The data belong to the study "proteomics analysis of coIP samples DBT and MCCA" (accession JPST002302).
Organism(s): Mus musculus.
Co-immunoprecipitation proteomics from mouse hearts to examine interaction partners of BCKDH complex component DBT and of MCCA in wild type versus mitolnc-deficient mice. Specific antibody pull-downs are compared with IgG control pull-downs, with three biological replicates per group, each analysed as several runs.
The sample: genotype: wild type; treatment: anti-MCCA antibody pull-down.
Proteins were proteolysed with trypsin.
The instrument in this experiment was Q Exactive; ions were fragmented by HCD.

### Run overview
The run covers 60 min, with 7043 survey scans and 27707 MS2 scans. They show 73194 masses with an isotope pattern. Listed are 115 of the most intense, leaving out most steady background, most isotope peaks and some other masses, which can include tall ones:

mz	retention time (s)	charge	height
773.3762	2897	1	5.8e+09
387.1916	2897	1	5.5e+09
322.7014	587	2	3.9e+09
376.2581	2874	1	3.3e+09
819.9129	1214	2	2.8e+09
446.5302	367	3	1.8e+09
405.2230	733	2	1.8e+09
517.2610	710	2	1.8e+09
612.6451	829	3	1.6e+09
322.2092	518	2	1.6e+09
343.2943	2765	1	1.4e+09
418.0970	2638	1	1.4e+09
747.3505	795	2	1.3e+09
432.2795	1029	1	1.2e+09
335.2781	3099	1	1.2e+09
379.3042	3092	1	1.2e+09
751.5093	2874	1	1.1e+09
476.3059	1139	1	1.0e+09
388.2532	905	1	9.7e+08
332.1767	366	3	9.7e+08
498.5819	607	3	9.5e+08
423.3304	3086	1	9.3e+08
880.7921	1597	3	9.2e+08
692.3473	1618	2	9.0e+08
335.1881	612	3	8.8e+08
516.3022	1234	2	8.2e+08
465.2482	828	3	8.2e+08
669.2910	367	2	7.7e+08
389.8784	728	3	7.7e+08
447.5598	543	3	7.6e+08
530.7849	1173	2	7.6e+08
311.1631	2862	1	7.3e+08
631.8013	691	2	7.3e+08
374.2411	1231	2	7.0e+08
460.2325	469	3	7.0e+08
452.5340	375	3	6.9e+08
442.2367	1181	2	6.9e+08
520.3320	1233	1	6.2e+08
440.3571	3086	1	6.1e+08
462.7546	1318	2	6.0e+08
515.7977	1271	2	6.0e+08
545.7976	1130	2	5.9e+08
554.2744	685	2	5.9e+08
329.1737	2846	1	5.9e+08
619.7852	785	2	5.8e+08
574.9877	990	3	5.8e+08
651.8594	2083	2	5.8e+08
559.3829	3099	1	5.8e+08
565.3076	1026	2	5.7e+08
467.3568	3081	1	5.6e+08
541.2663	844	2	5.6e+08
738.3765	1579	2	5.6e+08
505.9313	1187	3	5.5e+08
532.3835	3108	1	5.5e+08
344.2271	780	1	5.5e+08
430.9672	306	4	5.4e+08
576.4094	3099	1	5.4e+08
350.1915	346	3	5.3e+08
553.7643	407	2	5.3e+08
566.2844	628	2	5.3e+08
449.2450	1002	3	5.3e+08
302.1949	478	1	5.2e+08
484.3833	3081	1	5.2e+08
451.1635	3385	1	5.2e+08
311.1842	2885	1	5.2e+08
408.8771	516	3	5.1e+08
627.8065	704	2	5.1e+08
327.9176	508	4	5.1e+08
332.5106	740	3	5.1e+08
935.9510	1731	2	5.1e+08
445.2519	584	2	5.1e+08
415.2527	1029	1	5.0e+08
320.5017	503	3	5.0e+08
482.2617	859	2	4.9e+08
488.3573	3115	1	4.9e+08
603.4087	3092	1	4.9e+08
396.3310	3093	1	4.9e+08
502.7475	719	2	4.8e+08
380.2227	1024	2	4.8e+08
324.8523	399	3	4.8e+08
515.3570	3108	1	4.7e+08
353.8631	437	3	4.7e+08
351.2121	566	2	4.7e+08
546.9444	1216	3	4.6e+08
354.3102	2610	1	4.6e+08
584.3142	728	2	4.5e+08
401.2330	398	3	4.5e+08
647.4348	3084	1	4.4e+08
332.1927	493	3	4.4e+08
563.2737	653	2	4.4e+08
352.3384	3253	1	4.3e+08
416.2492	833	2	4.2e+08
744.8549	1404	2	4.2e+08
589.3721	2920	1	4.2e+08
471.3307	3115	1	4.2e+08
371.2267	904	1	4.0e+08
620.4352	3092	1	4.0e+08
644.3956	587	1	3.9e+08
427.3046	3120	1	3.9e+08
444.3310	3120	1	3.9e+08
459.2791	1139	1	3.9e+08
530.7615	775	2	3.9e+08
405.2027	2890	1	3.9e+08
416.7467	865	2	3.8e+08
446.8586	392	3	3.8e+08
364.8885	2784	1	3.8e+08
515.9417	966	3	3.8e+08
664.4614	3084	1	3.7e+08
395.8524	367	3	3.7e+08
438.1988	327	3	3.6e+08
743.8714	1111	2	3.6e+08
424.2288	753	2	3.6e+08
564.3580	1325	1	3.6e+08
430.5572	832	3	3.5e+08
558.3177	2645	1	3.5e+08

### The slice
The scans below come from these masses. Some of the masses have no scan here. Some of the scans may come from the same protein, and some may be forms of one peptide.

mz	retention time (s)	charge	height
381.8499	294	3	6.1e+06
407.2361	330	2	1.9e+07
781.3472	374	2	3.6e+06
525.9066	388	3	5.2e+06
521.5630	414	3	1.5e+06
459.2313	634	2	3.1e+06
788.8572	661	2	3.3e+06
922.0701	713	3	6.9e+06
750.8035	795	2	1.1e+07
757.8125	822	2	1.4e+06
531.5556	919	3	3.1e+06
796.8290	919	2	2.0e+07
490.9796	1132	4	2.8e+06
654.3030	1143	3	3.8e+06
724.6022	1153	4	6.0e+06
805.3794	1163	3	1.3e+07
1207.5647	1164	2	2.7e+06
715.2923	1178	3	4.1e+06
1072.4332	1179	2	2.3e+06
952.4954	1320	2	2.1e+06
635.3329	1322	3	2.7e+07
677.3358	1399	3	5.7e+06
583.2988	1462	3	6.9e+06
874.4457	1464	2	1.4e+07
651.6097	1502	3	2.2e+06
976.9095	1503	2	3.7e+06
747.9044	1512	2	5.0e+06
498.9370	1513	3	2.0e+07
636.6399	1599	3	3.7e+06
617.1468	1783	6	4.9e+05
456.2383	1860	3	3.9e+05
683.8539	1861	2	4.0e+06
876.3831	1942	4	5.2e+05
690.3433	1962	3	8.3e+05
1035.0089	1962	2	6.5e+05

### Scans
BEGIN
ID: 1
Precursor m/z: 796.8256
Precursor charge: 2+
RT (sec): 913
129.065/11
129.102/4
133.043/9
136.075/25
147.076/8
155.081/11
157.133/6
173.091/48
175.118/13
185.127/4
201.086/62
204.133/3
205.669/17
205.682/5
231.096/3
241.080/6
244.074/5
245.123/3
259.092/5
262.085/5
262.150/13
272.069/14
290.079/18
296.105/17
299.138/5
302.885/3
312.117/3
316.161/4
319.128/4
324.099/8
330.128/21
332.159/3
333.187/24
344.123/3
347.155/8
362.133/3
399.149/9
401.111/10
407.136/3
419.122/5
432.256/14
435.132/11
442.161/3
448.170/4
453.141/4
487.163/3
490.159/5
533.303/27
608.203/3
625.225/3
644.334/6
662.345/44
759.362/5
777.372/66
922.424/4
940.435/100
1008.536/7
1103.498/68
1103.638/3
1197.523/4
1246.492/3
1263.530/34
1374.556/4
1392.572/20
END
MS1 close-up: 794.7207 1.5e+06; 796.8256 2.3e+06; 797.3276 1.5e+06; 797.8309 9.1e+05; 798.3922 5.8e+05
Best match: AEEC(cam)YYDETVASR 0.99
Peak annotations: 175.118 is y1, 262.150 is y2, 333.187 is y3, 432.256 is y4, 533.303 is y5, 662.345 is y6, 777.372 is y7, 940.435 is y8, 1103.498 is y9, 1263.530 is y10, 1392.572 is y11, 201.086 is b2, 330.128 is b3, 490.159 is b4, 245.123 is y2-NH3, 316.161 is y3-NH3, 644.334 is y6-H2O, 759.362 is y7-H2O, 922.424 is y8-H2O, 1246.492 is y10-NH3, 1374.556 is y11-H2O, 312.117 is b3-H2O, 173.091 is a2, 231.096 is internal-ET, 241.080 is internal-EE-H2O, 259.092 is internal-EE, 262.085 is internal-EC(cam)-CO, 272.069 is internal-EC(cam)-H2O, 290.079 is internal-EC(cam), 296.105 is internal-C(cam)Y-CO, 324.099 is internal-C(cam)Y, 401.111 is internal-EEC(cam)-H2O, 419.122 is internal-EEC(cam), 435.132 is internal-EC(cam)Y-H2O, 442.161 is internal-YYD, 453.141 is internal-EC(cam)Y, 487.163 is internal-C(cam)YY, 133.043 is immonium C(cam), 136.075 is immonium Y

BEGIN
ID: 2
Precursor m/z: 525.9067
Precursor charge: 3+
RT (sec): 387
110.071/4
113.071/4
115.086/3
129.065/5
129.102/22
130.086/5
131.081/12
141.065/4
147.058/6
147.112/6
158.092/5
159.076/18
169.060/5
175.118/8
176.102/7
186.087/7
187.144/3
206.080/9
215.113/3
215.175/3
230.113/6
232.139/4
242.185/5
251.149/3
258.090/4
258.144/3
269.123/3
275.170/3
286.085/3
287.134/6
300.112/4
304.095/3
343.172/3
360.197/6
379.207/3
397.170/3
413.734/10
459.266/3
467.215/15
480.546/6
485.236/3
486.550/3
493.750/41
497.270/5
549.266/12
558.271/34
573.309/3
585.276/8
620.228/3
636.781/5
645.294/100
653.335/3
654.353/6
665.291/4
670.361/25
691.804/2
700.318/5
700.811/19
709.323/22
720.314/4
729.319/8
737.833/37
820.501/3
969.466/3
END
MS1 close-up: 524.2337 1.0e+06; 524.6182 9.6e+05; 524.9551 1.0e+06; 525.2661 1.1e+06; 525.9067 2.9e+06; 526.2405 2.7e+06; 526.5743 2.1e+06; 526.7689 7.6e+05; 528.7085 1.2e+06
Best match: TGQC(pam)EC(cam)RPNVQGR 0.90
Peak annotations: 175.118 is y1, 232.139 is y2, 360.197 is y3, 459.266 is y4, 573.309 is y5, 670.361 is y6, 413.734 is y7++, 493.750 is y8++, 558.271 is y9++, 645.294 is y10++, 709.323 is y11++, 737.833 is y12++, 159.076 is b2, 287.134 is b3, 158.092 is y1-NH3, 215.113 is y2-NH3, 343.172 is y3-NH3, 653.335 is y6-NH3, 969.466 is y8-NH3, 485.236 is y8-NH3++, 549.266 is y9-H2O++, 636.781 is y10-NH3++, 700.318 is y11-H2O++, 700.811 is y11-NH3++, 729.319 is y12-NH3++, 141.065 is b2-H2O, 269.123 is b3-H2O, 131.081 is a2, 186.087 is internal-GQ, 286.085 is internal-C(pam)E-H2O, 304.095 is internal-C(pam)E, 620.228 is internal-C(pam)EC(cam)R

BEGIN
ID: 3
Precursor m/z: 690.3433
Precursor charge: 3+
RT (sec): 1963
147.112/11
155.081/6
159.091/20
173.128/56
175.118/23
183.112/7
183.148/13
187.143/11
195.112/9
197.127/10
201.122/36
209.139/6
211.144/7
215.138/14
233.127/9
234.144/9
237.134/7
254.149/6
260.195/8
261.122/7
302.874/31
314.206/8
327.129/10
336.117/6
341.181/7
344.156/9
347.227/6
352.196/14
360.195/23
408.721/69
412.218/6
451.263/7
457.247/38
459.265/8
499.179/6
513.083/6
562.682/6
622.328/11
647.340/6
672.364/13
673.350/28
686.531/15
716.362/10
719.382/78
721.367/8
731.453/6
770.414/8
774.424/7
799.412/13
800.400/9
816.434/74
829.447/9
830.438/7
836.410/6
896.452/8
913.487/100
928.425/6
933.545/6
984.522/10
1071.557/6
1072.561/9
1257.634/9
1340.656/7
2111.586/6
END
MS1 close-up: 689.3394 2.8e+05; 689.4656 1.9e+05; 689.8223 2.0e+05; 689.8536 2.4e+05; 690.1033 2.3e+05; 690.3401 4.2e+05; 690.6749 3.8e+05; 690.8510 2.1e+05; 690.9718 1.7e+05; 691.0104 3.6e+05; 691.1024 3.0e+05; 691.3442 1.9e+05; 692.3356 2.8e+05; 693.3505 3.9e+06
Best match: SLLDGYYWSAPPPYLGNR 0.99
Peak annotations: 175.118 is y1, 459.265 is y4, 622.328 is y5, 719.382 is y6, 360.195 is y6++, 816.434 is y7, 408.721 is y7++, 913.487 is y8, 457.247 is y8++, 984.522 is y9, 1071.557 is y10, 1257.634 is y11, 201.122 is b2, 314.206 is b3, 799.412 is y7-NH3, 896.452 is y8-NH3, 183.112 is b2-H2O, 173.128 is a2, 195.112 is internal-PP, 233.127 is internal-PY-CO, 261.122 is internal-PY, 336.117 is internal-DGY, 499.179 is internal-DGYY, 159.091 is immonium W

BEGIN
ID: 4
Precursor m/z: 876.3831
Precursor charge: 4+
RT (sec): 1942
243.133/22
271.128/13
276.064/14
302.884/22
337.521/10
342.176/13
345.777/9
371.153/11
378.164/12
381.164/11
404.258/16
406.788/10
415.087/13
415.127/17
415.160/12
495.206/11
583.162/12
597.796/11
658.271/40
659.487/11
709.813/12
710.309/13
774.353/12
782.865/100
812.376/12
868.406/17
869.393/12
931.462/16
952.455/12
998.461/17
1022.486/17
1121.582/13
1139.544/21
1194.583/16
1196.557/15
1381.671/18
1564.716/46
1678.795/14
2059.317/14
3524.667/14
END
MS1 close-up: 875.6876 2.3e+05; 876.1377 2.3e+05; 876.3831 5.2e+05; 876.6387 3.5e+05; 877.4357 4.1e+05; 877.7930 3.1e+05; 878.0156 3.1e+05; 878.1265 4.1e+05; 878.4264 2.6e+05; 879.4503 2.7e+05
Best match: GHWNYPLC(cam)TLC(cam)DC(cam)FLPGTDATTC(cam)DLETRK picked at isotope +1 0.90
Peak annotations: 404.258 is y3, 1022.486 is y8, 1194.583 is y10, 597.796 is y10++, 1564.716 is y14, 782.865 is y14++, 381.164 is b3, 495.206 is b4, 658.271 is b5, 378.164 is b6++, 868.406 is b7, 774.353 is y14-NH3++, 243.133 is internal-LE, 276.064 is internal-C(cam)D, 371.153 is internal-PGTD, 583.162 is internal-C(cam)DC(cam)F

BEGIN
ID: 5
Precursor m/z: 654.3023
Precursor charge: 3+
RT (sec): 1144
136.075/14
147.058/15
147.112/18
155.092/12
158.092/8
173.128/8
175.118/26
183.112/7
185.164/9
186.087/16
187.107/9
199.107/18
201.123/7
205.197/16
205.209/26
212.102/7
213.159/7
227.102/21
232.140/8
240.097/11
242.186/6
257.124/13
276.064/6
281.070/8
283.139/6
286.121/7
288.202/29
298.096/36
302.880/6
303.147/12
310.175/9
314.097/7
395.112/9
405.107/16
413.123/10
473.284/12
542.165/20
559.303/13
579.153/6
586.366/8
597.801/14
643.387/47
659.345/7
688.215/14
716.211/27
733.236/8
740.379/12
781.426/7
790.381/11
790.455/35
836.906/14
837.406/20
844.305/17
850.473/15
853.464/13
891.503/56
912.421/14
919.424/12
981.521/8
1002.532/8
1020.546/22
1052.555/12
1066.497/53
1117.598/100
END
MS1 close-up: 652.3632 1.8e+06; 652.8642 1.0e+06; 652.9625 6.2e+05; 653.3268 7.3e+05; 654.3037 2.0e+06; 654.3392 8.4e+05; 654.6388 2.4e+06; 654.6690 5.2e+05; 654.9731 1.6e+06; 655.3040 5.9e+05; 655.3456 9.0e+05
Best match: HC(cam)DEC(pam)KPETFGLQLGR 0.90
Peak annotations: 175.118 is y1, 232.140 is y2, 473.284 is y4, 586.366 is y5, 643.387 is y6, 790.455 is y7, 891.503 is y8, 1020.546 is y9, 1117.598 is y10, 559.303 is y10++, 912.421 is y15++, 298.096 is b2, 413.123 is b3, 542.165 is b4, 716.211 is b5, 844.305 is b6, 158.092 is y1-NH3, 1002.532 is y9-H2O, 395.112 is b3-H2O, 688.215 is a5, 199.107 is internal-PE-CO, 227.102 is internal-PE, 276.064 is internal-C(cam)D, 303.147 is internal-C(pam)K, 405.107 is internal-C(cam)DE, 579.153 is internal-C(cam)DEC(pam)

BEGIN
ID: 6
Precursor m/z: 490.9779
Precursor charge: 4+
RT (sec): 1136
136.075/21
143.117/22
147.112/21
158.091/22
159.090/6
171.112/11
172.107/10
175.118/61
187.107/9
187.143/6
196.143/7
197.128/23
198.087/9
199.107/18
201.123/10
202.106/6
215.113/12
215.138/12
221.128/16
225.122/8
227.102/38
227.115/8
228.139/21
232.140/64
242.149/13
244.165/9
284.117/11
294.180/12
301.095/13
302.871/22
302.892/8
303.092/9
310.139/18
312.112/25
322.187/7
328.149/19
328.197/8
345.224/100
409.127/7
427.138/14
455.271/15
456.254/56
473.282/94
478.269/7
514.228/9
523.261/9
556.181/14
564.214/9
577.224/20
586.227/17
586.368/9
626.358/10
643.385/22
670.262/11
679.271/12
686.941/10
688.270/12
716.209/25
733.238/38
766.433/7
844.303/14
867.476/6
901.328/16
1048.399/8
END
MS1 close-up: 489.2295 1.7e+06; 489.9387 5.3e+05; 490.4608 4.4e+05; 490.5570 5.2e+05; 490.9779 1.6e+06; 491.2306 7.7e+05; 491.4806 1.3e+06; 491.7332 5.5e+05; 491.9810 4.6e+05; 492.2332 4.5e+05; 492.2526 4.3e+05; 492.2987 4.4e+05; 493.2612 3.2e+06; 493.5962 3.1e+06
Same neutral mass as scan 5, in a different charge state and at about the same time. A modification may sit on another residue here, which would move the fragments between the two sites. Recurring here: that scan's b5, b6, y1, y2, y4, y5 and y6.
Best match: HC(pam)DEC(cam)KPETFGLQLGR 0.75
Peak annotations: 175.118 is y1, 232.140 is y2, 345.224 is y3, 473.282 is y4, 586.368 is y5, 643.385 is y6, 312.112 is b2, 427.138 is b3, 556.181 is b4, 716.209 is b5, 844.303 is b6, 586.227 is b9++, 688.270 is b11++, 158.091 is y1-NH3, 215.113 is y2-NH3, 328.197 is y3-NH3, 455.271 is y4-H2O, 456.254 is y4-NH3, 626.358 is y6-NH3, 409.127 is b3-H2O, 577.224 is b9-H2O++, 679.271 is b11-H2O++, 284.117 is a2, 143.117 is internal-GL-CO, 171.112 is internal-GL, 199.107 is internal-PE-CO, 227.102 is internal-PE, 242.149 is internal-LQ, 310.139 is internal-PET-H2O, 328.149 is internal-PET

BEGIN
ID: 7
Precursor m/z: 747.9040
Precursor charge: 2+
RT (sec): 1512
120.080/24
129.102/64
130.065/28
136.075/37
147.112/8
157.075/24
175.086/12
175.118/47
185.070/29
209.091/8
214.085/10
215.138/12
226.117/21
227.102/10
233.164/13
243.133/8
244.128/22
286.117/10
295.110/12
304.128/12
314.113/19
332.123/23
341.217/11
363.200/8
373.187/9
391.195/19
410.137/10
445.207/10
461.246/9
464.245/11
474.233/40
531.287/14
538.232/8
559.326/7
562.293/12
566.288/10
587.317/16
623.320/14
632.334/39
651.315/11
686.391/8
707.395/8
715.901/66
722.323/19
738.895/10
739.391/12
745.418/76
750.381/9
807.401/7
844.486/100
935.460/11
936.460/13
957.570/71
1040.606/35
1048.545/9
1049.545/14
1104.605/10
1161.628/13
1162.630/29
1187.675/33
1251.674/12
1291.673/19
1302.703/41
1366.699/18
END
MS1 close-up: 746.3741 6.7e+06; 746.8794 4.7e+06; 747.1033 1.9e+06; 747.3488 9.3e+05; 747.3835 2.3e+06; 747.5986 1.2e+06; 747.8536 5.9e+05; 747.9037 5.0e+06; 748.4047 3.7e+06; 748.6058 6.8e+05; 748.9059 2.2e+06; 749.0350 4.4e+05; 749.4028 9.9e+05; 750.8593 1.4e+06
Best match: KDFM(ox)IVLTNLER 0.99
Peak annotations: 175.118 is y1, 531.287 is y4, 632.334 is y5, 745.418 is y6, 844.486 is y7, 957.570 is y8, 1104.605 is y9, 1251.674 is y10, 1366.699 is y11, 244.128 is b2, 391.195 is b3, 538.232 is b4, 651.315 is b5, 750.381 is b6, 1040.606 is y9-CH4SO, 1187.675 is y10-CH4SO, 1302.703 is y11-CH4SO, 226.117 is b2-H2O, 227.102 is b2-NH3, 373.187 is b3-H2O, 474.233 is b4-CH4SO, 587.317 is b10-H2O++, 363.200 is a3, 623.320 is a5, 715.901 is precursor-CH4SO++, 738.895 is precursor-H2O++, 739.391 is precursor-NH3++, 215.138 is internal-LT, 243.133 is internal-LE, 295.110 is internal-FM(ox), 410.137 is internal-DFM(ox), 120.080 is immonium F

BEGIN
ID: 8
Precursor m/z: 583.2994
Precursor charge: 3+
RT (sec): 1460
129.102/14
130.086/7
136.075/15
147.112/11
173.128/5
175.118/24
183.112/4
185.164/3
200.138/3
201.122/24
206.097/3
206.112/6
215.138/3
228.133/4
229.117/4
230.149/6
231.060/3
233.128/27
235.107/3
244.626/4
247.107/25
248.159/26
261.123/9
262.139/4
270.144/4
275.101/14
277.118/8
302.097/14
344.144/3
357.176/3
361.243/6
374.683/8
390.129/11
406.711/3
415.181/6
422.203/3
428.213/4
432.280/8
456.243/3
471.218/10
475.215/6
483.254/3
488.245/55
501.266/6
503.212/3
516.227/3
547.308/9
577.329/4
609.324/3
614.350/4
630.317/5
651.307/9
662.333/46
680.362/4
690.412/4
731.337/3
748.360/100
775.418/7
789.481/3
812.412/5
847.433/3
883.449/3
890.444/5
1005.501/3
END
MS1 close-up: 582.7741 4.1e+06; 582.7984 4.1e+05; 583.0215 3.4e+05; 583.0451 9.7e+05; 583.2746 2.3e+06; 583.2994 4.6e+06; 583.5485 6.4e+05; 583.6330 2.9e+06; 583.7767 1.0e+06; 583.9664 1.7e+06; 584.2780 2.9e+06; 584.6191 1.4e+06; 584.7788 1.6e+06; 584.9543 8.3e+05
Best match: LSSVNLESAVPYPTDR 0.99
Peak annotations: 175.118 is y1, 488.245 is y4, 244.626 is y4++, 651.307 is y5, 748.360 is y6, 374.683 is y6++, 847.433 is y7, 1005.501 is y9, 201.122 is b2, 501.266 is b5, 614.350 is b6, 471.218 is y4-NH3, 731.337 is y6-NH3, 183.112 is b2-H2O, 270.144 is b3-H2O, 483.254 is b5-H2O, 812.412 is b8-H2O, 883.449 is b9-H2O, 173.128 is a2, 200.138 is internal-NL-CO, 228.133 is internal-NL, 233.128 is internal-PY-CO, 261.123 is internal-PY, 357.176 is internal-NLE, 456.243 is internal-VNLE, 136.075 is immonium Y

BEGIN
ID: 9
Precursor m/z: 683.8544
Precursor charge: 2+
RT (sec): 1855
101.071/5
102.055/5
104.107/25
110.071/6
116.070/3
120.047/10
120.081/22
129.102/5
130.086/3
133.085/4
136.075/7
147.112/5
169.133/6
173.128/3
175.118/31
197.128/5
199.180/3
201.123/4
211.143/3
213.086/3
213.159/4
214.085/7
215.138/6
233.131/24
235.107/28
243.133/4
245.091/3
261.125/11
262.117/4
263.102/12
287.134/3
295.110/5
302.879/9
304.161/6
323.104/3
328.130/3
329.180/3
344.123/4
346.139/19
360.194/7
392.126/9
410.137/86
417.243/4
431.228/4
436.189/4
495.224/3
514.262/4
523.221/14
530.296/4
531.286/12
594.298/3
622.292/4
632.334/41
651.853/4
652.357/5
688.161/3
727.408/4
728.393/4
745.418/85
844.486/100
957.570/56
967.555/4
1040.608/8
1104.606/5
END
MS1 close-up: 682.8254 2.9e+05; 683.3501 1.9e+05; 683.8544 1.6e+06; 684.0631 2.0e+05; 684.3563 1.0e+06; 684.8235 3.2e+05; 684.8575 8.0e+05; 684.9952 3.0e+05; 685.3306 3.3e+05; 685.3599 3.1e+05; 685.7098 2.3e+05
Against scan 7, this peptide measures about 128.10 Da lighter. Recurring here: scan 7's y1, y4, y5, y6, y7, y8 and y9. Shifted by that mass: that scan's b3 to 263.102 (b2 here), b4 to 410.137 (b3 here), b5 to 523.221 (b4 here), b6 to 622.292 (b5 here).
Best match: DFM(ox)IVLTNLER 0.99
Peak annotations: 175.118 is y1, 304.161 is y2, 417.243 is y3, 531.286 is y4, 632.334 is y5, 745.418 is y6, 844.486 is y7, 957.570 is y8, 1104.606 is y9, 263.102 is b2, 410.137 is b3, 523.221 is b4, 622.292 is b5, 287.134 is y2-NH3, 514.262 is y4-NH3, 727.408 is y6-H2O, 728.393 is y6-NH3, 1040.608 is y9-CH4SO, 245.091 is b2-H2O, 346.139 is b3-CH4SO, 392.126 is b3-H2O, 235.107 is a2, 495.224 is a4, 594.298 is a5, 651.853 is precursor-CH4SO++, 197.128 is internal-LT-H2O, 213.159 is internal-IV, 215.138 is internal-LT, 233.131 is internal-M(ox)I-CO, 243.133 is internal-LE, 261.125 is internal-M(ox)I, 295.110 is internal-FM(ox), 329.180 is internal-LTN, 360.194 is internal-M(ox)IV, 102.055 is immonium E, 120.081 is immonium F, 652.357 is precursor-CH4SO++ isotope

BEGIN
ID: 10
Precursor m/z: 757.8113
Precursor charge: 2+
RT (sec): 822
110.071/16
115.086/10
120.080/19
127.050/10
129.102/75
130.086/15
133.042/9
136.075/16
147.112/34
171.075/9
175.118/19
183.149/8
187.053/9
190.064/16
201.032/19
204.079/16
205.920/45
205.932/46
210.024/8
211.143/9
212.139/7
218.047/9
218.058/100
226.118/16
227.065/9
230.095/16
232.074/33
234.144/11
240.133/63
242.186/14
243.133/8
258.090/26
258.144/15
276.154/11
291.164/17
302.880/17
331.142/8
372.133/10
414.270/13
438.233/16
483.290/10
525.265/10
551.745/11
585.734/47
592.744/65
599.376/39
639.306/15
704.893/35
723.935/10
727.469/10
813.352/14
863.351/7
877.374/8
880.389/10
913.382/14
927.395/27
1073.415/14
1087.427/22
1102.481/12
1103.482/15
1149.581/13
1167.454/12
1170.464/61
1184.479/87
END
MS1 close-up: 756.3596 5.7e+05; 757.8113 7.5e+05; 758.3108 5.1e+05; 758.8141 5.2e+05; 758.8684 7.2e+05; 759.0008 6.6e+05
Best match: GC(cam)LPC(cam)NC(pam)NSFGSK 0.90
Peak annotations: 147.112 is y1, 234.144 is y2, 291.164 is y3, 438.233 is y4, 525.265 is y5, 639.306 is y6, 813.352 is y7, 927.395 is y8, 1087.427 is y9, 1184.479 is y10, 592.744 is y10++, 218.058 is b2, 331.142 is b3, 129.102 is y1-H2O, 130.086 is y1-NH3, 1167.454 is y10-NH3, 190.064 is a2, 372.133 is internal-PC(cam)N, 120.080 is immonium F, 133.042 is immonium C(cam)

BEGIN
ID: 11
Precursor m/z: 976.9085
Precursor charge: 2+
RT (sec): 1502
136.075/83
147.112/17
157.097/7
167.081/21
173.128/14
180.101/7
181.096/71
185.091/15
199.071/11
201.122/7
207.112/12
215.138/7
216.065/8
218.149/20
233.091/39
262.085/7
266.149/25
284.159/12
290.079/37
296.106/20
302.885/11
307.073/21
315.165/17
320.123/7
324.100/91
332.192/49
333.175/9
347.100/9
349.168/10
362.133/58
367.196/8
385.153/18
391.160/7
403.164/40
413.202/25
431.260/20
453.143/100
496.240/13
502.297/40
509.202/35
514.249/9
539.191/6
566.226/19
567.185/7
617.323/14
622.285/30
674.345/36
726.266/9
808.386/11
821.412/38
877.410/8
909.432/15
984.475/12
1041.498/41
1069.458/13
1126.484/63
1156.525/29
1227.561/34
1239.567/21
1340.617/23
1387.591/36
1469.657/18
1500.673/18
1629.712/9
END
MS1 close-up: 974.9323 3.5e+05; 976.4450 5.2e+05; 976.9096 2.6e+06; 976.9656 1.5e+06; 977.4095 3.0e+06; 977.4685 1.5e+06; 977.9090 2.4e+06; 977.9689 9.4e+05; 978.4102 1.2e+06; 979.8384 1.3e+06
Best match: YC(cam)ELC(cam)ADGYFGDAVNAK 0.99
Peak annotations: 147.112 is y1, 218.149 is y2, 332.192 is y3, 431.260 is y4, 502.297 is y5, 617.323 is y6, 674.345 is y7, 821.412 is y8, 984.475 is y9, 1041.498 is y10, 1156.525 is y11, 1227.561 is y12, 1387.591 is y13, 1500.673 is y14, 1629.712 is y15, 324.100 is b2, 453.143 is b3, 566.226 is b4, 201.122 is y2-NH3, 315.165 is y3-NH3, 296.106 is a2, 262.085 is internal-C(cam)E-CO, 290.079 is internal-C(cam)E, 320.123 is internal-FGD, 347.100 is internal-C(cam)AD, 385.153 is internal-C(cam)EL-H2O, 391.160 is internal-FGDA, 403.164 is internal-C(cam)EL, 136.075 is immonium Y
Apparently also in the isolation window: SLPSVETLGC(cam)TSVIC(cam)SDK, 2+, precursor 976.97. Ions: 349.168 is y3, 509.202 is y4, 622.285 is y5, 808.386 is y7, 909.432 is y8, 1069.458 is y9, 1126.484 is y10, 1239.567 is y11, 1340.617 is y12, 1469.657 is y13

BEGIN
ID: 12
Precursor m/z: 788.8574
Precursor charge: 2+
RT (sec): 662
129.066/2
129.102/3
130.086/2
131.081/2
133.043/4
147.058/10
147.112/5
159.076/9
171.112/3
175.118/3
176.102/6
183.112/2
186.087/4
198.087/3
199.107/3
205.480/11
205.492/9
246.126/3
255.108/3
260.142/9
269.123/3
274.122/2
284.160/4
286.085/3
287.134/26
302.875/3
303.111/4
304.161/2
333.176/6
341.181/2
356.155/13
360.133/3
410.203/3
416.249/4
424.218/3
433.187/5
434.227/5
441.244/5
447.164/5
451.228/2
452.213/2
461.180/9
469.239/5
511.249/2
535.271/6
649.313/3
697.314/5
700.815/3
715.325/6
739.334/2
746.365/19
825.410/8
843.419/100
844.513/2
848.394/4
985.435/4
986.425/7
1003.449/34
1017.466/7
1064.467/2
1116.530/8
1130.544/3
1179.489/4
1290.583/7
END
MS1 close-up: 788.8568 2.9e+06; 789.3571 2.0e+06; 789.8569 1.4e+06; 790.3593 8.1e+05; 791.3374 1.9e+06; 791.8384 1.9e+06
Best match: TGQC(pam)IC(cam)PPNTTGEK 0.90
Peak annotations: 147.112 is y1, 333.176 is y3, 434.227 is y4, 535.271 is y5, 649.313 is y6, 746.365 is y7, 843.419 is y8, 1003.449 is y9, 1116.530 is y10, 1290.583 is y11, 159.076 is b2, 287.134 is b3, 461.180 is b4, 129.102 is y1-H2O, 130.086 is y1-NH3, 825.410 is y8-H2O, 985.435 is y9-H2O, 986.425 is y9-NH3, 700.815 is y12-H2O++, 269.123 is b3-H2O, 131.081 is a2, 433.187 is a4, 186.087 is internal-GQ, 246.126 is internal-IC(cam)-CO, 274.122 is internal-IC(cam), 303.111 is internal-QC(pam), 360.133 is internal-GQC(pam), 410.203 is internal-PPNT, 511.249 is internal-PPNTT, 133.043 is immonium C(cam)

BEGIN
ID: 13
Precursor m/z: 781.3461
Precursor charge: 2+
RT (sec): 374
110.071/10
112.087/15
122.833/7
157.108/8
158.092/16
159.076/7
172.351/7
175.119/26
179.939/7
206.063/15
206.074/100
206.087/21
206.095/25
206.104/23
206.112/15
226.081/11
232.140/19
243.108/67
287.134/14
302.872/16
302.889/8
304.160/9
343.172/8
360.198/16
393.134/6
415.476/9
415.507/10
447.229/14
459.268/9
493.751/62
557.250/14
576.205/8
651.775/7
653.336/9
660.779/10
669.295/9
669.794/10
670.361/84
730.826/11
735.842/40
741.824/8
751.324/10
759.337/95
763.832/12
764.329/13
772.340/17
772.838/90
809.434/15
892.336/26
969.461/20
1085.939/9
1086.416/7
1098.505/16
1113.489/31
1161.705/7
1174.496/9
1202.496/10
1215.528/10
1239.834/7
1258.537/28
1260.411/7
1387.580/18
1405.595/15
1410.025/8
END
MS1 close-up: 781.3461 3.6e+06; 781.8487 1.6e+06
Relative to scan 2, the neutral mass is about 14.02 Da lighter. Shared peaks include scan 2's b2, b3, y1, y2, y3, y4, y6 and y8++. Moved by the same mass, divided by the ion's charge: that scan's y12++ to 730.826.
Best match: TGQC(cam)EC(cam)RPNVQGR 0.90
Peak annotations: 175.119 is y1, 232.140 is y2, 360.198 is y3, 459.268 is y4, 670.361 is y6, 493.751 is y8++, 730.826 is y12++, 159.076 is b2, 287.134 is b3, 576.205 is b5, 892.336 is b7, 1202.496 is b10, 1387.580 is b12, 157.108 is y1-H2O, 158.092 is y1-NH3, 343.172 is y3-NH3, 653.336 is y6-NH3, 809.434 is y7-NH3, 969.461 is y8-NH3, 1098.505 is y9-NH3, 1258.537 is y10-NH3, 1086.416 is b9-NH3, 772.340 is precursor-H2O++, 772.838 is precursor-NH3++, 112.087 is immonium R-NH3

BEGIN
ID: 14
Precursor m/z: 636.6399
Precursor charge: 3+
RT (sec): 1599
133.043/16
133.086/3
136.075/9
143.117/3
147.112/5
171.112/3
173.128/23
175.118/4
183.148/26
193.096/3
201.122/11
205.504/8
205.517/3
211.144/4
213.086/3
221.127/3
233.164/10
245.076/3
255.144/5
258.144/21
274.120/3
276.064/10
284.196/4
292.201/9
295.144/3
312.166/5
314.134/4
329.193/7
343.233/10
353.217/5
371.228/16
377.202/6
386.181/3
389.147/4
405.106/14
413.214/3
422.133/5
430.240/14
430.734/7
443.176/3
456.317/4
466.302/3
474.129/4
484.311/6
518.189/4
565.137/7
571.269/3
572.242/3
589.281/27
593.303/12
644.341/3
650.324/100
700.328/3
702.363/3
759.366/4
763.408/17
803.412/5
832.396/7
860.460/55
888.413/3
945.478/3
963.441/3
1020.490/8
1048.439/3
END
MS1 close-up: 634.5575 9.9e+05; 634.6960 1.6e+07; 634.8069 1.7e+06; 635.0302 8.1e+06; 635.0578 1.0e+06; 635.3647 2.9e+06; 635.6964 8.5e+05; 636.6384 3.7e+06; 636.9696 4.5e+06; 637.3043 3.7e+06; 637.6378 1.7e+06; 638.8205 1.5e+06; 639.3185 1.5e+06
Best match: SLGLIC(cam)DEC(cam)PIGYTGPR 0.99
Peak annotations: 175.118 is y1, 329.193 is y3, 430.240 is y4, 593.303 is y5, 650.324 is y6, 763.408 is y7, 860.460 is y8, 430.734 is y8++, 1020.490 is y9, 201.122 is b2, 258.144 is b3, 371.228 is b4, 484.311 is b5, 644.341 is b6, 759.366 is b7, 888.413 is b8, 1048.439 is b9, 255.144 is y2-NH3, 312.166 is y3-NH3, 413.214 is y4-NH3, 353.217 is b4-H2O, 466.302 is b5-H2O, 173.128 is a2, 343.233 is a4, 456.317 is a5, 143.117 is internal-LG-CO, 171.112 is internal-LG, 183.148 is internal-PI-CO, 211.144 is internal-PI, 245.076 is internal-DE, 274.120 is internal-IC(cam), 276.064 is internal-C(cam)D, 284.196 is internal-LGL, 389.147 is internal-IC(cam)D, 405.106 is internal-C(cam)DE, 518.189 is internal-IC(cam)DE, 565.137 is internal-C(cam)DEC(cam), 133.043 is immonium C(cam), 136.075 is immonium Y
Apparently also in the isolation window: LFTFHADIC(cam)TLPDTEK, 3+, precursor 636.64. Ions: 147.112 is y1, 377.202 is y3, 589.281 is y5, 702.363 is y6, 803.412 is y7, 832.396 is b7, 945.478 is b8, 963.441 is y8

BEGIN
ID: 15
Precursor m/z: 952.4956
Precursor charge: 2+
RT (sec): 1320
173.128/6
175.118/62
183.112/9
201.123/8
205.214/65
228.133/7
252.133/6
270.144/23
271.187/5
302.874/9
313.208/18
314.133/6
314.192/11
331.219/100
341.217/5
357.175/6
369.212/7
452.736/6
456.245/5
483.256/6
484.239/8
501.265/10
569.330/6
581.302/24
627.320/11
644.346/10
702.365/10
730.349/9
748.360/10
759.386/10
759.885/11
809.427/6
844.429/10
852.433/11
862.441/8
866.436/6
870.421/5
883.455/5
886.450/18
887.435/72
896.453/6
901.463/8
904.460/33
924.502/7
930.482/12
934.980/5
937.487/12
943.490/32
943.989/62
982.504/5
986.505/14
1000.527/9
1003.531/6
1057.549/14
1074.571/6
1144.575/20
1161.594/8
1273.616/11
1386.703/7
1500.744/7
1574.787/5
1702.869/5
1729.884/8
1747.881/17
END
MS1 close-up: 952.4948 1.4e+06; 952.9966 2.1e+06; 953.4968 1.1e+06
Against scan 8, this peptide measures about 156.10 Da heavier. Recurring here: scan 8's b2, b5 and y1. Moved by the same mass: scan 8's y4 to 644.346 (y5 here), y6 to 904.460 (y7 here), y7 to 1003.531 (y8 here), y9 to 1161.594 (y10 here).
Best match: LSSVNLESAVPYPTDRR 0.99
Peak annotations: 175.118 is y1, 331.219 is y2, 644.346 is y5, 904.460 is y7, 1003.531 is y8, 1074.571 is y9, 1161.594 is y10, 581.302 is y10++, 702.365 is y12++, 759.386 is y13++, 852.433 is y15++, 201.123 is b2, 501.265 is b5, 901.463 is b9, 1000.527 is b10, 1729.884 is b16, 313.208 is y2-H2O, 314.192 is y2-NH3, 627.320 is y5-NH3, 886.450 is y7-H2O, 887.435 is y7-NH3, 986.505 is y8-NH3, 1057.549 is y9-NH3, 1144.575 is y10-NH3, 1273.616 is y11-NH3, 1386.703 is y12-NH3, 1500.744 is y13-NH3, 183.112 is b2-H2O, 270.144 is b3-H2O, 369.212 is b4-H2O, 483.256 is b5-H2O, 484.239 is b5-NH3, 883.455 is b9-H2O, 173.128 is a2, 943.490 is precursor-H2O++, 943.989 is precursor-NH3++, 228.133 is internal-NL, 314.133 is internal-PTD, 357.175 is internal-NLE, 456.245 is internal-VNLE, 730.349 is internal-PYPTDR, 759.885 is y13++ isotope

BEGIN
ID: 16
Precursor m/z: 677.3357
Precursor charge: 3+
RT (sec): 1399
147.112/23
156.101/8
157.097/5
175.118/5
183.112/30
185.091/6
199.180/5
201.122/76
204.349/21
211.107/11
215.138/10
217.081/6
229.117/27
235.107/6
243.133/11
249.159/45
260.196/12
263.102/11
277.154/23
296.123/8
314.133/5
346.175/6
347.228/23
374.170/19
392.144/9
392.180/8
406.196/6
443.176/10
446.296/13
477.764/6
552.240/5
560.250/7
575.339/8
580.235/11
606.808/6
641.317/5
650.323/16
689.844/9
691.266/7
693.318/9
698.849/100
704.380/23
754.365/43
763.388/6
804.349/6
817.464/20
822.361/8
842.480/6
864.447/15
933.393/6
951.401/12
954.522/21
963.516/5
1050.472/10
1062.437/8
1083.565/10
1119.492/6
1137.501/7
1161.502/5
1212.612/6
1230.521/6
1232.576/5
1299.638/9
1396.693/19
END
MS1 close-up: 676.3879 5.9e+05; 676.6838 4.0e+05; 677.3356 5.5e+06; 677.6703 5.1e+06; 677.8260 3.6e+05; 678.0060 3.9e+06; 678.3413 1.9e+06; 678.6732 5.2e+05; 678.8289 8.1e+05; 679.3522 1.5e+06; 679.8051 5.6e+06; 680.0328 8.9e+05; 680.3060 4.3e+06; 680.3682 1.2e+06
Best match: EVYLEPSEEHIEEVSLK 0.99
Peak annotations: 147.112 is y1, 260.196 is y2, 347.228 is y3, 446.296 is y4, 575.339 is y5, 704.380 is y6, 817.464 is y7, 954.522 is y8, 477.764 is y8++, 1083.565 is y9, 1212.612 is y10, 606.808 is y10++, 1299.638 is y11, 650.323 is y11++, 1396.693 is y12, 698.849 is y12++, 229.117 is b2, 392.180 is b3, 215.138 is y4-NH3++, 641.317 is y11-H2O++, 689.844 is y12-H2O++, 754.365 is y13-H2O++, 211.107 is b2-H2O, 374.170 is b3-H2O, 201.122 is a2, 157.097 is internal-PS-CO, 185.091 is internal-PS, 217.081 is internal-SE, 243.133 is internal-LE, 249.159 is internal-YL-CO, 277.154 is internal-YL, 296.123 is internal-EPS-H2O, 314.133 is internal-EPS, 406.196 is internal-YLE, 443.176 is internal-EPSE, 580.235 is internal-PSEEH, 693.318 is internal-PSEEHI

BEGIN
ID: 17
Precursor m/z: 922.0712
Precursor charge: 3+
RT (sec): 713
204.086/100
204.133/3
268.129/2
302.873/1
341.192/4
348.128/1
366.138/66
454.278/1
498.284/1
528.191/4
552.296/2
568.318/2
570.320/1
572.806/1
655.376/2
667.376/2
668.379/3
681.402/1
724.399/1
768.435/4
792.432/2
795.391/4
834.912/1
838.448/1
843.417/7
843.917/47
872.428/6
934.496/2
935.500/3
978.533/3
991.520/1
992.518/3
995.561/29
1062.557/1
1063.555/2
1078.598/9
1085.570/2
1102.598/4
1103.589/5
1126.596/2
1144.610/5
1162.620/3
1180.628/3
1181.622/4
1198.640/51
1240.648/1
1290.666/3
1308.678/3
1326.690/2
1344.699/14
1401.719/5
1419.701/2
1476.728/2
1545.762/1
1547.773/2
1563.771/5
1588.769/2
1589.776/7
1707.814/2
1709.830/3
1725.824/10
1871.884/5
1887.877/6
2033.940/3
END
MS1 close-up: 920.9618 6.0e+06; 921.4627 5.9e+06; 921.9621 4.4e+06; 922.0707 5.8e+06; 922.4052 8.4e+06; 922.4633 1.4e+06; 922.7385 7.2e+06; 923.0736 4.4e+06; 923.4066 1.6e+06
Best match: N(HexNAc4Hex5Fuc1)LSLNIHGK 0.90
Peak annotations: 204.133 is y2, 341.192 is y3, 454.278 is y4, 568.318 is y5, 681.402 is y6, 768.435 is y7, 655.376 is b6, 792.432 is b7, 204.086 is oxonium HexNAc, 366.138 is oxonium HexHexNAc, 498.284 is Y0++, 528.191 is oxonium Hex2HexNAc, 995.561 is Y0, 1198.640 is Y1, 1344.699 is Y1+Fuc, 1401.719 is Y2, 1547.773 is Y2+Fuc, 1563.771 is Y3, 1725.824 is Y4, 1887.877 is Y5

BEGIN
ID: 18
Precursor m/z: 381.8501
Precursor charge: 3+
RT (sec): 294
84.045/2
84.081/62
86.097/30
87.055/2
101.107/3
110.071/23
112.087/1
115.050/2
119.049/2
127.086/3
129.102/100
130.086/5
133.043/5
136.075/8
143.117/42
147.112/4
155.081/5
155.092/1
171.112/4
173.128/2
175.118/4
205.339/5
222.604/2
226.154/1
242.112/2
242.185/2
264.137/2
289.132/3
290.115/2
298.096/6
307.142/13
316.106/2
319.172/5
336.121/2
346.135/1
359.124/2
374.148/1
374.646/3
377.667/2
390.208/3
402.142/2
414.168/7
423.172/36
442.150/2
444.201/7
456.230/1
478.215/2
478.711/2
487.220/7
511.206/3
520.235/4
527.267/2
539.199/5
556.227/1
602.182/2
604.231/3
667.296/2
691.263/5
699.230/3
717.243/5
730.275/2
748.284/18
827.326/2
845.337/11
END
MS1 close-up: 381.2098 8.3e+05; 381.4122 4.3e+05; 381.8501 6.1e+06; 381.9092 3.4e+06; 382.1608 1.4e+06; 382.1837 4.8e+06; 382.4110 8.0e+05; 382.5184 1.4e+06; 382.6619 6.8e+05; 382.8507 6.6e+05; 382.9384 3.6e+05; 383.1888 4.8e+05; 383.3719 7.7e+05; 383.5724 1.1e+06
Best match: GLKPGSC(cam)HC(cam)K 0.99
Peak annotations: 147.112 is y1, 307.142 is y2, 444.201 is y3, 222.604 is y3++, 604.231 is y4, 691.263 is y5, 346.135 is y5++, 748.284 is y6, 374.646 is y6++, 845.337 is y7, 423.172 is y7++, 487.220 is y8++, 171.112 is b2, 129.102 is y1-H2O, 130.086 is y1-NH3, 289.132 is y2-H2O, 290.115 is y2-NH3, 730.275 is y6-H2O, 827.326 is y7-H2O, 414.168 is y7-H2O++, 478.215 is y8-H2O++, 478.711 is y8-NH3++, 143.117 is a2, 127.086 is internal-PG-CO, 155.081 is internal-PG, 226.154 is internal-KP, 242.112 is internal-PGS, 242.185 is internal-LK, 298.096 is internal-C(cam)H, 402.142 is internal-PGSC(cam), 442.150 is internal-GSC(cam)H, 539.199 is internal-PGSC(cam)H, 699.230 is internal-PGSC(cam)HC(cam), 84.081 is immonium K-NH3, 86.097 is immonium L/I, 101.107 is immonium K, 110.071 is immonium H, 133.043 is immonium C(cam)

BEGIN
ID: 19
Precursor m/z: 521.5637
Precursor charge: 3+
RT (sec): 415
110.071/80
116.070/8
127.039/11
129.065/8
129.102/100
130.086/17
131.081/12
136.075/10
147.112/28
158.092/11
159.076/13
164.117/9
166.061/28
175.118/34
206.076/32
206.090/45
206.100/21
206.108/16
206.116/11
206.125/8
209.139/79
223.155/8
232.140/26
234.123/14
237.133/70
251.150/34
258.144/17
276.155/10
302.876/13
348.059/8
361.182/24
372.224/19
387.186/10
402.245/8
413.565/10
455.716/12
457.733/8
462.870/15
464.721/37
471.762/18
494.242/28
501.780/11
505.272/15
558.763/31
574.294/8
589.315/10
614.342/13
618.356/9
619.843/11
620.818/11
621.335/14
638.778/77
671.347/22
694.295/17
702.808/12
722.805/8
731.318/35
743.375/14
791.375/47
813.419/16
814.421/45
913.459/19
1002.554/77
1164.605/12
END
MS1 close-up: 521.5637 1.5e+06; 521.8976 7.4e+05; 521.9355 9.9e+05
Against scan 13, this peptide measures about 0.99 Da heavier. Shared peaks include that scan's b2, y1 and y2. Shifted by that mass, divided by the ion's charge: scan 13's y3 to 361.182, y6 to 671.347, y8++ to 494.242, y12++ to 731.318.
Best match: TGQC(cam)EC(cam)RPNVQ(deam)GR 0.98
Peak annotations: 175.118 is y1, 232.140 is y2, 361.182 is y3, 574.294 is y5, 671.347 is y6, 494.242 is y8++, 558.763 is y9++, 638.778 is y10++, 702.808 is y11++, 731.318 is y12++, 159.076 is b2, 158.092 is y1-NH3, 694.295 is y11-NH3++, 722.805 is y12-NH3++, 131.081 is a2

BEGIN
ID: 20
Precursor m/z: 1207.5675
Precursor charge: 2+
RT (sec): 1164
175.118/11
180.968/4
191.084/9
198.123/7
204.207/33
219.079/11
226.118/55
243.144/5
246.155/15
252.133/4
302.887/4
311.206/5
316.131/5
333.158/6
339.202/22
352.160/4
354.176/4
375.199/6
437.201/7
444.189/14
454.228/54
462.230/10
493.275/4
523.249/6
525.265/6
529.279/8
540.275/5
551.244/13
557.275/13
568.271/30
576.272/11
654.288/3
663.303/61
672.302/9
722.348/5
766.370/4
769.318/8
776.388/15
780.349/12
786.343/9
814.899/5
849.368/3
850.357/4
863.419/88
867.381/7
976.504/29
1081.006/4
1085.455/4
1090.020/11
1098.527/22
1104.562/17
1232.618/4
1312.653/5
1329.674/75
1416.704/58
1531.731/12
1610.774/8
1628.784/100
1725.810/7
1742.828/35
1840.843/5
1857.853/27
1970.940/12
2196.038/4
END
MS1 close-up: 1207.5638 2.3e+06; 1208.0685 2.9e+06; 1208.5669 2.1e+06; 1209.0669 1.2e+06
Best match: M(ox)APQLDNPDSPQQISISNSEAR 0.99
Peak annotations: 175.118 is y1, 246.155 is y2, 375.199 is y3, 462.230 is y4, 576.272 is y5, 663.303 is y6, 776.388 is y7, 863.419 is y8, 976.504 is y9, 1104.562 is y10, 1232.618 is y11, 1329.674 is y12, 1416.704 is y13, 1531.731 is y14, 766.370 is y14++, 1628.784 is y15, 814.899 is y15++, 1742.828 is y16, 1857.853 is y17, 1970.940 is y18, 2196.038 is y20, 1098.527 is y20++, 219.079 is b2, 316.131 is b3, 444.189 is b4, 557.275 is b5, 672.302 is b6, 786.343 is b7, 1085.455 is b10, 1312.653 is y12-NH3, 1610.774 is y15-H2O, 1725.810 is y16-NH3, 1090.020 is y20-NH3++, 252.133 is b3-CH4SO, 493.275 is b5-CH4SO, 654.288 is b6-H2O, 722.348 is b7-CH4SO, 769.318 is b7-NH3, 191.084 is a2, 529.279 is a5, 198.123 is internal-PQ-CO, 226.118 is internal-PQ, 339.202 is internal-PQL, 354.176 is internal-PQQ, 454.228 is internal-PQLD, 568.271 is internal-PQLDN

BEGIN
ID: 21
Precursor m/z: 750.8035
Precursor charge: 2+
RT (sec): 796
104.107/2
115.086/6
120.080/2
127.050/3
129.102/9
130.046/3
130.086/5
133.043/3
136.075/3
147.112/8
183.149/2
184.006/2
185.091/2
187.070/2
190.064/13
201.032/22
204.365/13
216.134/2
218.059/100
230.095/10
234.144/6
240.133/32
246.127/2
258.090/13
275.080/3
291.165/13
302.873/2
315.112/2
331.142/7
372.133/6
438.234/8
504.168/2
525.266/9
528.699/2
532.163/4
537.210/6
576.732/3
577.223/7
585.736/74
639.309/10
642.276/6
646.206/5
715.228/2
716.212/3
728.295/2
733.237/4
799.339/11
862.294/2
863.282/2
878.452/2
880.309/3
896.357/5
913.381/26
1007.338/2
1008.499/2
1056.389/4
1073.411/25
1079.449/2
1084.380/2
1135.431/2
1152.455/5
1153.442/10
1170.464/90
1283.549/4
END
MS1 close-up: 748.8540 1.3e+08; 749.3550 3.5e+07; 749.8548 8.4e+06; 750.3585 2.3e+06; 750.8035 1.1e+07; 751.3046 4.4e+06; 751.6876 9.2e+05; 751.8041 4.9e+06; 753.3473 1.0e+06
Compared with scan 10, the neutral mass is about 14.02 Da lighter. The peaks in common include scan 10's b2, b3, y1, y2, y3, y4, y5 and y6. Shifted by that mass, divided by the ion's charge: that scan's y7 to 799.339, y8 to 913.381, y9 to 1073.411, y10 to 1170.464, y10++ to 585.736.
Best match: GC(cam)LPC(cam)NC(cam)NSFGSK 0.99
Peak annotations: 147.112 is y1, 234.144 is y2, 291.165 is y3, 438.234 is y4, 525.266 is y5, 639.309 is y6, 799.339 is y7, 913.381 is y8, 1073.411 is y9, 537.210 is y9++, 1170.464 is y10, 585.736 is y10++, 1283.549 is y11, 642.276 is y11++, 218.059 is b2, 331.142 is b3, 862.294 is b7, 129.102 is y1-H2O, 130.086 is y1-NH3, 216.134 is y2-H2O, 896.357 is y8-NH3, 1056.389 is y9-NH3, 528.699 is y9-NH3++, 1152.455 is y10-H2O, 1153.442 is y10-NH3, 576.732 is y10-H2O++, 577.223 is y10-NH3++, 190.064 is a2, 230.095 is internal-PC(cam)-CO, 258.090 is internal-PC(cam), 275.080 is internal-C(cam)N, 372.133 is internal-PC(cam)N, 532.163 is internal-PC(cam)NC(cam), 646.206 is internal-PC(cam)NC(cam)N, 733.237 is internal-PC(cam)NC(cam)NS, 120.080 is immonium F, 133.043 is immonium C(cam)

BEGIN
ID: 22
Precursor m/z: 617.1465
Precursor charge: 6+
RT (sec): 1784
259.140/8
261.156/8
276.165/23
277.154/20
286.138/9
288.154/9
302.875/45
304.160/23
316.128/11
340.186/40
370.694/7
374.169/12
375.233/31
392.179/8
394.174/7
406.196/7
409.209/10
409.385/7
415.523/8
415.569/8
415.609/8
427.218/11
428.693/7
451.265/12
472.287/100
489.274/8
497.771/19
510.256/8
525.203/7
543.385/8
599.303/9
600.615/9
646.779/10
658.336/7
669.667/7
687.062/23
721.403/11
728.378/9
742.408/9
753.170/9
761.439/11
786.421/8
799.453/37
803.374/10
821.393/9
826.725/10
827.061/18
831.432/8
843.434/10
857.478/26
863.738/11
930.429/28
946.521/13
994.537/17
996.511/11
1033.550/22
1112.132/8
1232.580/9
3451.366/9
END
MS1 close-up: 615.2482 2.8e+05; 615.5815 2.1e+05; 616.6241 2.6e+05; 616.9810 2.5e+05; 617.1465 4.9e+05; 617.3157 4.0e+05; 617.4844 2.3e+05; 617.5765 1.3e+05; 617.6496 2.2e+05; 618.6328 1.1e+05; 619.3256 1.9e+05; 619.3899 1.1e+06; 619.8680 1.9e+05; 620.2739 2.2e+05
Best match: EVYLEPSEEHIEEVSLKEEAFTIHGTNLPVTR picked at isotope +2 0.60
Peak annotations: 276.165 is y2, 375.233 is y3, 472.287 is y4, 857.478 is y8, 994.537 is y9, 497.771 is y9++, 392.179 is b3, 863.738 is b22+++, 259.140 is y2-NH3, 374.169 is b3-H2O, 340.186 is internal-LEP, 406.196 is internal-YLE, 427.218 is internal-LEPS

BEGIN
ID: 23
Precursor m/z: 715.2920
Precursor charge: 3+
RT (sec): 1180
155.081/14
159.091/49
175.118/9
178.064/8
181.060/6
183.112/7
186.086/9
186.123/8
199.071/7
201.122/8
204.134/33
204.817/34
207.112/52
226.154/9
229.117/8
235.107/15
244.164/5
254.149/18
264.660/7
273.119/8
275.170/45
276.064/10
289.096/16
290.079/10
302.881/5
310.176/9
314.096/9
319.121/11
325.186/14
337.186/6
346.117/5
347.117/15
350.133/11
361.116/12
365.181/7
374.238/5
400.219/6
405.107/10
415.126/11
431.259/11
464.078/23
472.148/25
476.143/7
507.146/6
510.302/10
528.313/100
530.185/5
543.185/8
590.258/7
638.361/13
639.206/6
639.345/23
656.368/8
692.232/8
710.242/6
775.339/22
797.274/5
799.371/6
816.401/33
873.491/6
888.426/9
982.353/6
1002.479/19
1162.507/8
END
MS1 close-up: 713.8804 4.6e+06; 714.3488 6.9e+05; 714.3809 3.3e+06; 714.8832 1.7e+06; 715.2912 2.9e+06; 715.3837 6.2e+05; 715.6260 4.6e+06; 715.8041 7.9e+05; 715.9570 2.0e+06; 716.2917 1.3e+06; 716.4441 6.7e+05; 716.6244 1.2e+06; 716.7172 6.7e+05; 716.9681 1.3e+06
Best match: SFDC(cam)EASGQC(cam)WC(cam)QPGVAGK 0.99
Peak annotations: 204.134 is y2, 275.170 is y3, 374.238 is y4, 431.259 is y5, 528.313 is y6, 264.660 is y6++, 656.368 is y7, 816.401 is y8, 1002.479 is y9, 1162.507 is y10, 235.107 is b2, 350.133 is b3, 639.206 is b5, 710.242 is b6, 797.274 is b7, 982.353 is b9, 186.123 is y2-H2O, 639.345 is y7-NH3, 799.371 is y8-NH3, 692.232 is b6-H2O, 207.112 is a2, 155.081 is internal-PG, 186.086 is internal-GQ, 254.149 is internal-PGV, 273.119 is internal-SGQ, 276.064 is internal-DC(cam), 289.096 is internal-QC(cam), 290.079 is internal-C(cam)E, 319.121 is internal-C(cam)W-CO, 325.186 is internal-PGVA, 346.117 is internal-GQC(cam), 347.117 is internal-C(cam)W, 361.116 is internal-C(cam)EA, 405.107 is internal-DC(cam)E, 476.143 is internal-DC(cam)EA, 507.146 is internal-C(cam)WC(cam), 159.091 is immonium W

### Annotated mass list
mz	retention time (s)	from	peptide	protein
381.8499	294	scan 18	GLKPGSC(cam)HC(cam)K	Lama2
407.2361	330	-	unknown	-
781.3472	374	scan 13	TGQC(cam)EC(cam)RPNVQGR	Lama2
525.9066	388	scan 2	TGQC(pam)EC(cam)RPNVQGR	Lama2
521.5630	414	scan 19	TGQC(cam)EC(cam)RPNVQ(deam)GR	Lama2
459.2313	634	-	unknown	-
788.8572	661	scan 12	TGQC(pam)IC(cam)PPNTTGEK	Lama2
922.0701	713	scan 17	N(HexNAc4Hex5Fuc1)LSLNIHGK	Lama2
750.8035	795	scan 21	GC(cam)LPC(cam)NC(cam)NSFGSK	Lama2
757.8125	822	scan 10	GC(cam)LPC(cam)NC(pam)NSFGSK	Lama2
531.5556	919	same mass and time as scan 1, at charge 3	AEEC(cam)YYDETVASR	Lama2
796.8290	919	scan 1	AEEC(cam)YYDETVASR	Lama2
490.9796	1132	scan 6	HC(pam)DEC(cam)KPETFGLQLGR (uncertain)	Lama2, if the peptide is right
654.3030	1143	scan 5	HC(cam)DEC(pam)KPETFGLQLGR	Lama2
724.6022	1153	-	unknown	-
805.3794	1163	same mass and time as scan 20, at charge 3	M(ox)APQLDNPDSPQQISISNSEAR	Lama2
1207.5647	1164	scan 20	M(ox)APQLDNPDSPQQISISNSEAR	Lama2
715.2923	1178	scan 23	SFDC(cam)EASGQC(cam)WC(cam)QPGVAGK	Lama2
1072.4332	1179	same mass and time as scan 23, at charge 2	SFDC(cam)EASGQC(cam)WC(cam)QPGVAGK	Lama2
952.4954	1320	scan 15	LSSVNLESAVPYPTDRR	Lama2
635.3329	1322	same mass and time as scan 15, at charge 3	LSSVNLESAVPYPTDRR	Lama2
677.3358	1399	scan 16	EVYLEPSEEHIEEVSLK	Lama2
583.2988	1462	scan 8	LSSVNLESAVPYPTDR	Lama2
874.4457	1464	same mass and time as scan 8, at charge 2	LSSVNLESAVPYPTDR	Lama2
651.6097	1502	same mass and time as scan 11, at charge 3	YC(cam)ELC(cam)ADGYFGDAVNAK	Lama2
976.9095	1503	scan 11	YC(cam)ELC(cam)ADGYFGDAVNAK	Lama2
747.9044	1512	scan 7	KDFM(ox)IVLTNLER	Lama2
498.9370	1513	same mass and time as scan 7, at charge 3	KDFM(ox)IVLTNLER	Lama2
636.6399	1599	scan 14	SLGLIC(cam)DEC(cam)PIGYTGPR	Lama2
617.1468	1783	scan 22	EVYLEPSEEHIEEVSLKEEAFTIHGTNLPVTR picked at isotope +2 (uncertain)	Lama2, if the peptide is right
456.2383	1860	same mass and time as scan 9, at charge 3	DFM(ox)IVLTNLER	Lama2
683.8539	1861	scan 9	DFM(ox)IVLTNLER	Lama2
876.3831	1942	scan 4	GHWNYPLC(cam)TLC(cam)DC(cam)FLPGTDATTC(cam)DLETRK picked at isotope +1	Lama2
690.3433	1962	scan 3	SLLDGYYWSAPPPYLGNR	Lama2
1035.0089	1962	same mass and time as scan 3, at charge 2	SLLDGYYWSAPPPYLGNR	Lama2

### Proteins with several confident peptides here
- Scans 1, 2, 3, 4, 5, 7, 8, 9, 10, 11, 12, 13, 14, 15, 16, 17, 18, 19, 20, 21 and 23: 18 peptides of Laminin subunit alpha-2 (Lama2, Q60675). These scans cover residues 346-367, 432-441, 550-571, 573-590, 636-652, 668-679, 696-712, 823-839, 893-909, 930-990, 1023-1036 and 1092-1120 of its 3118 residues. Scans 6 and 22 may belong here too.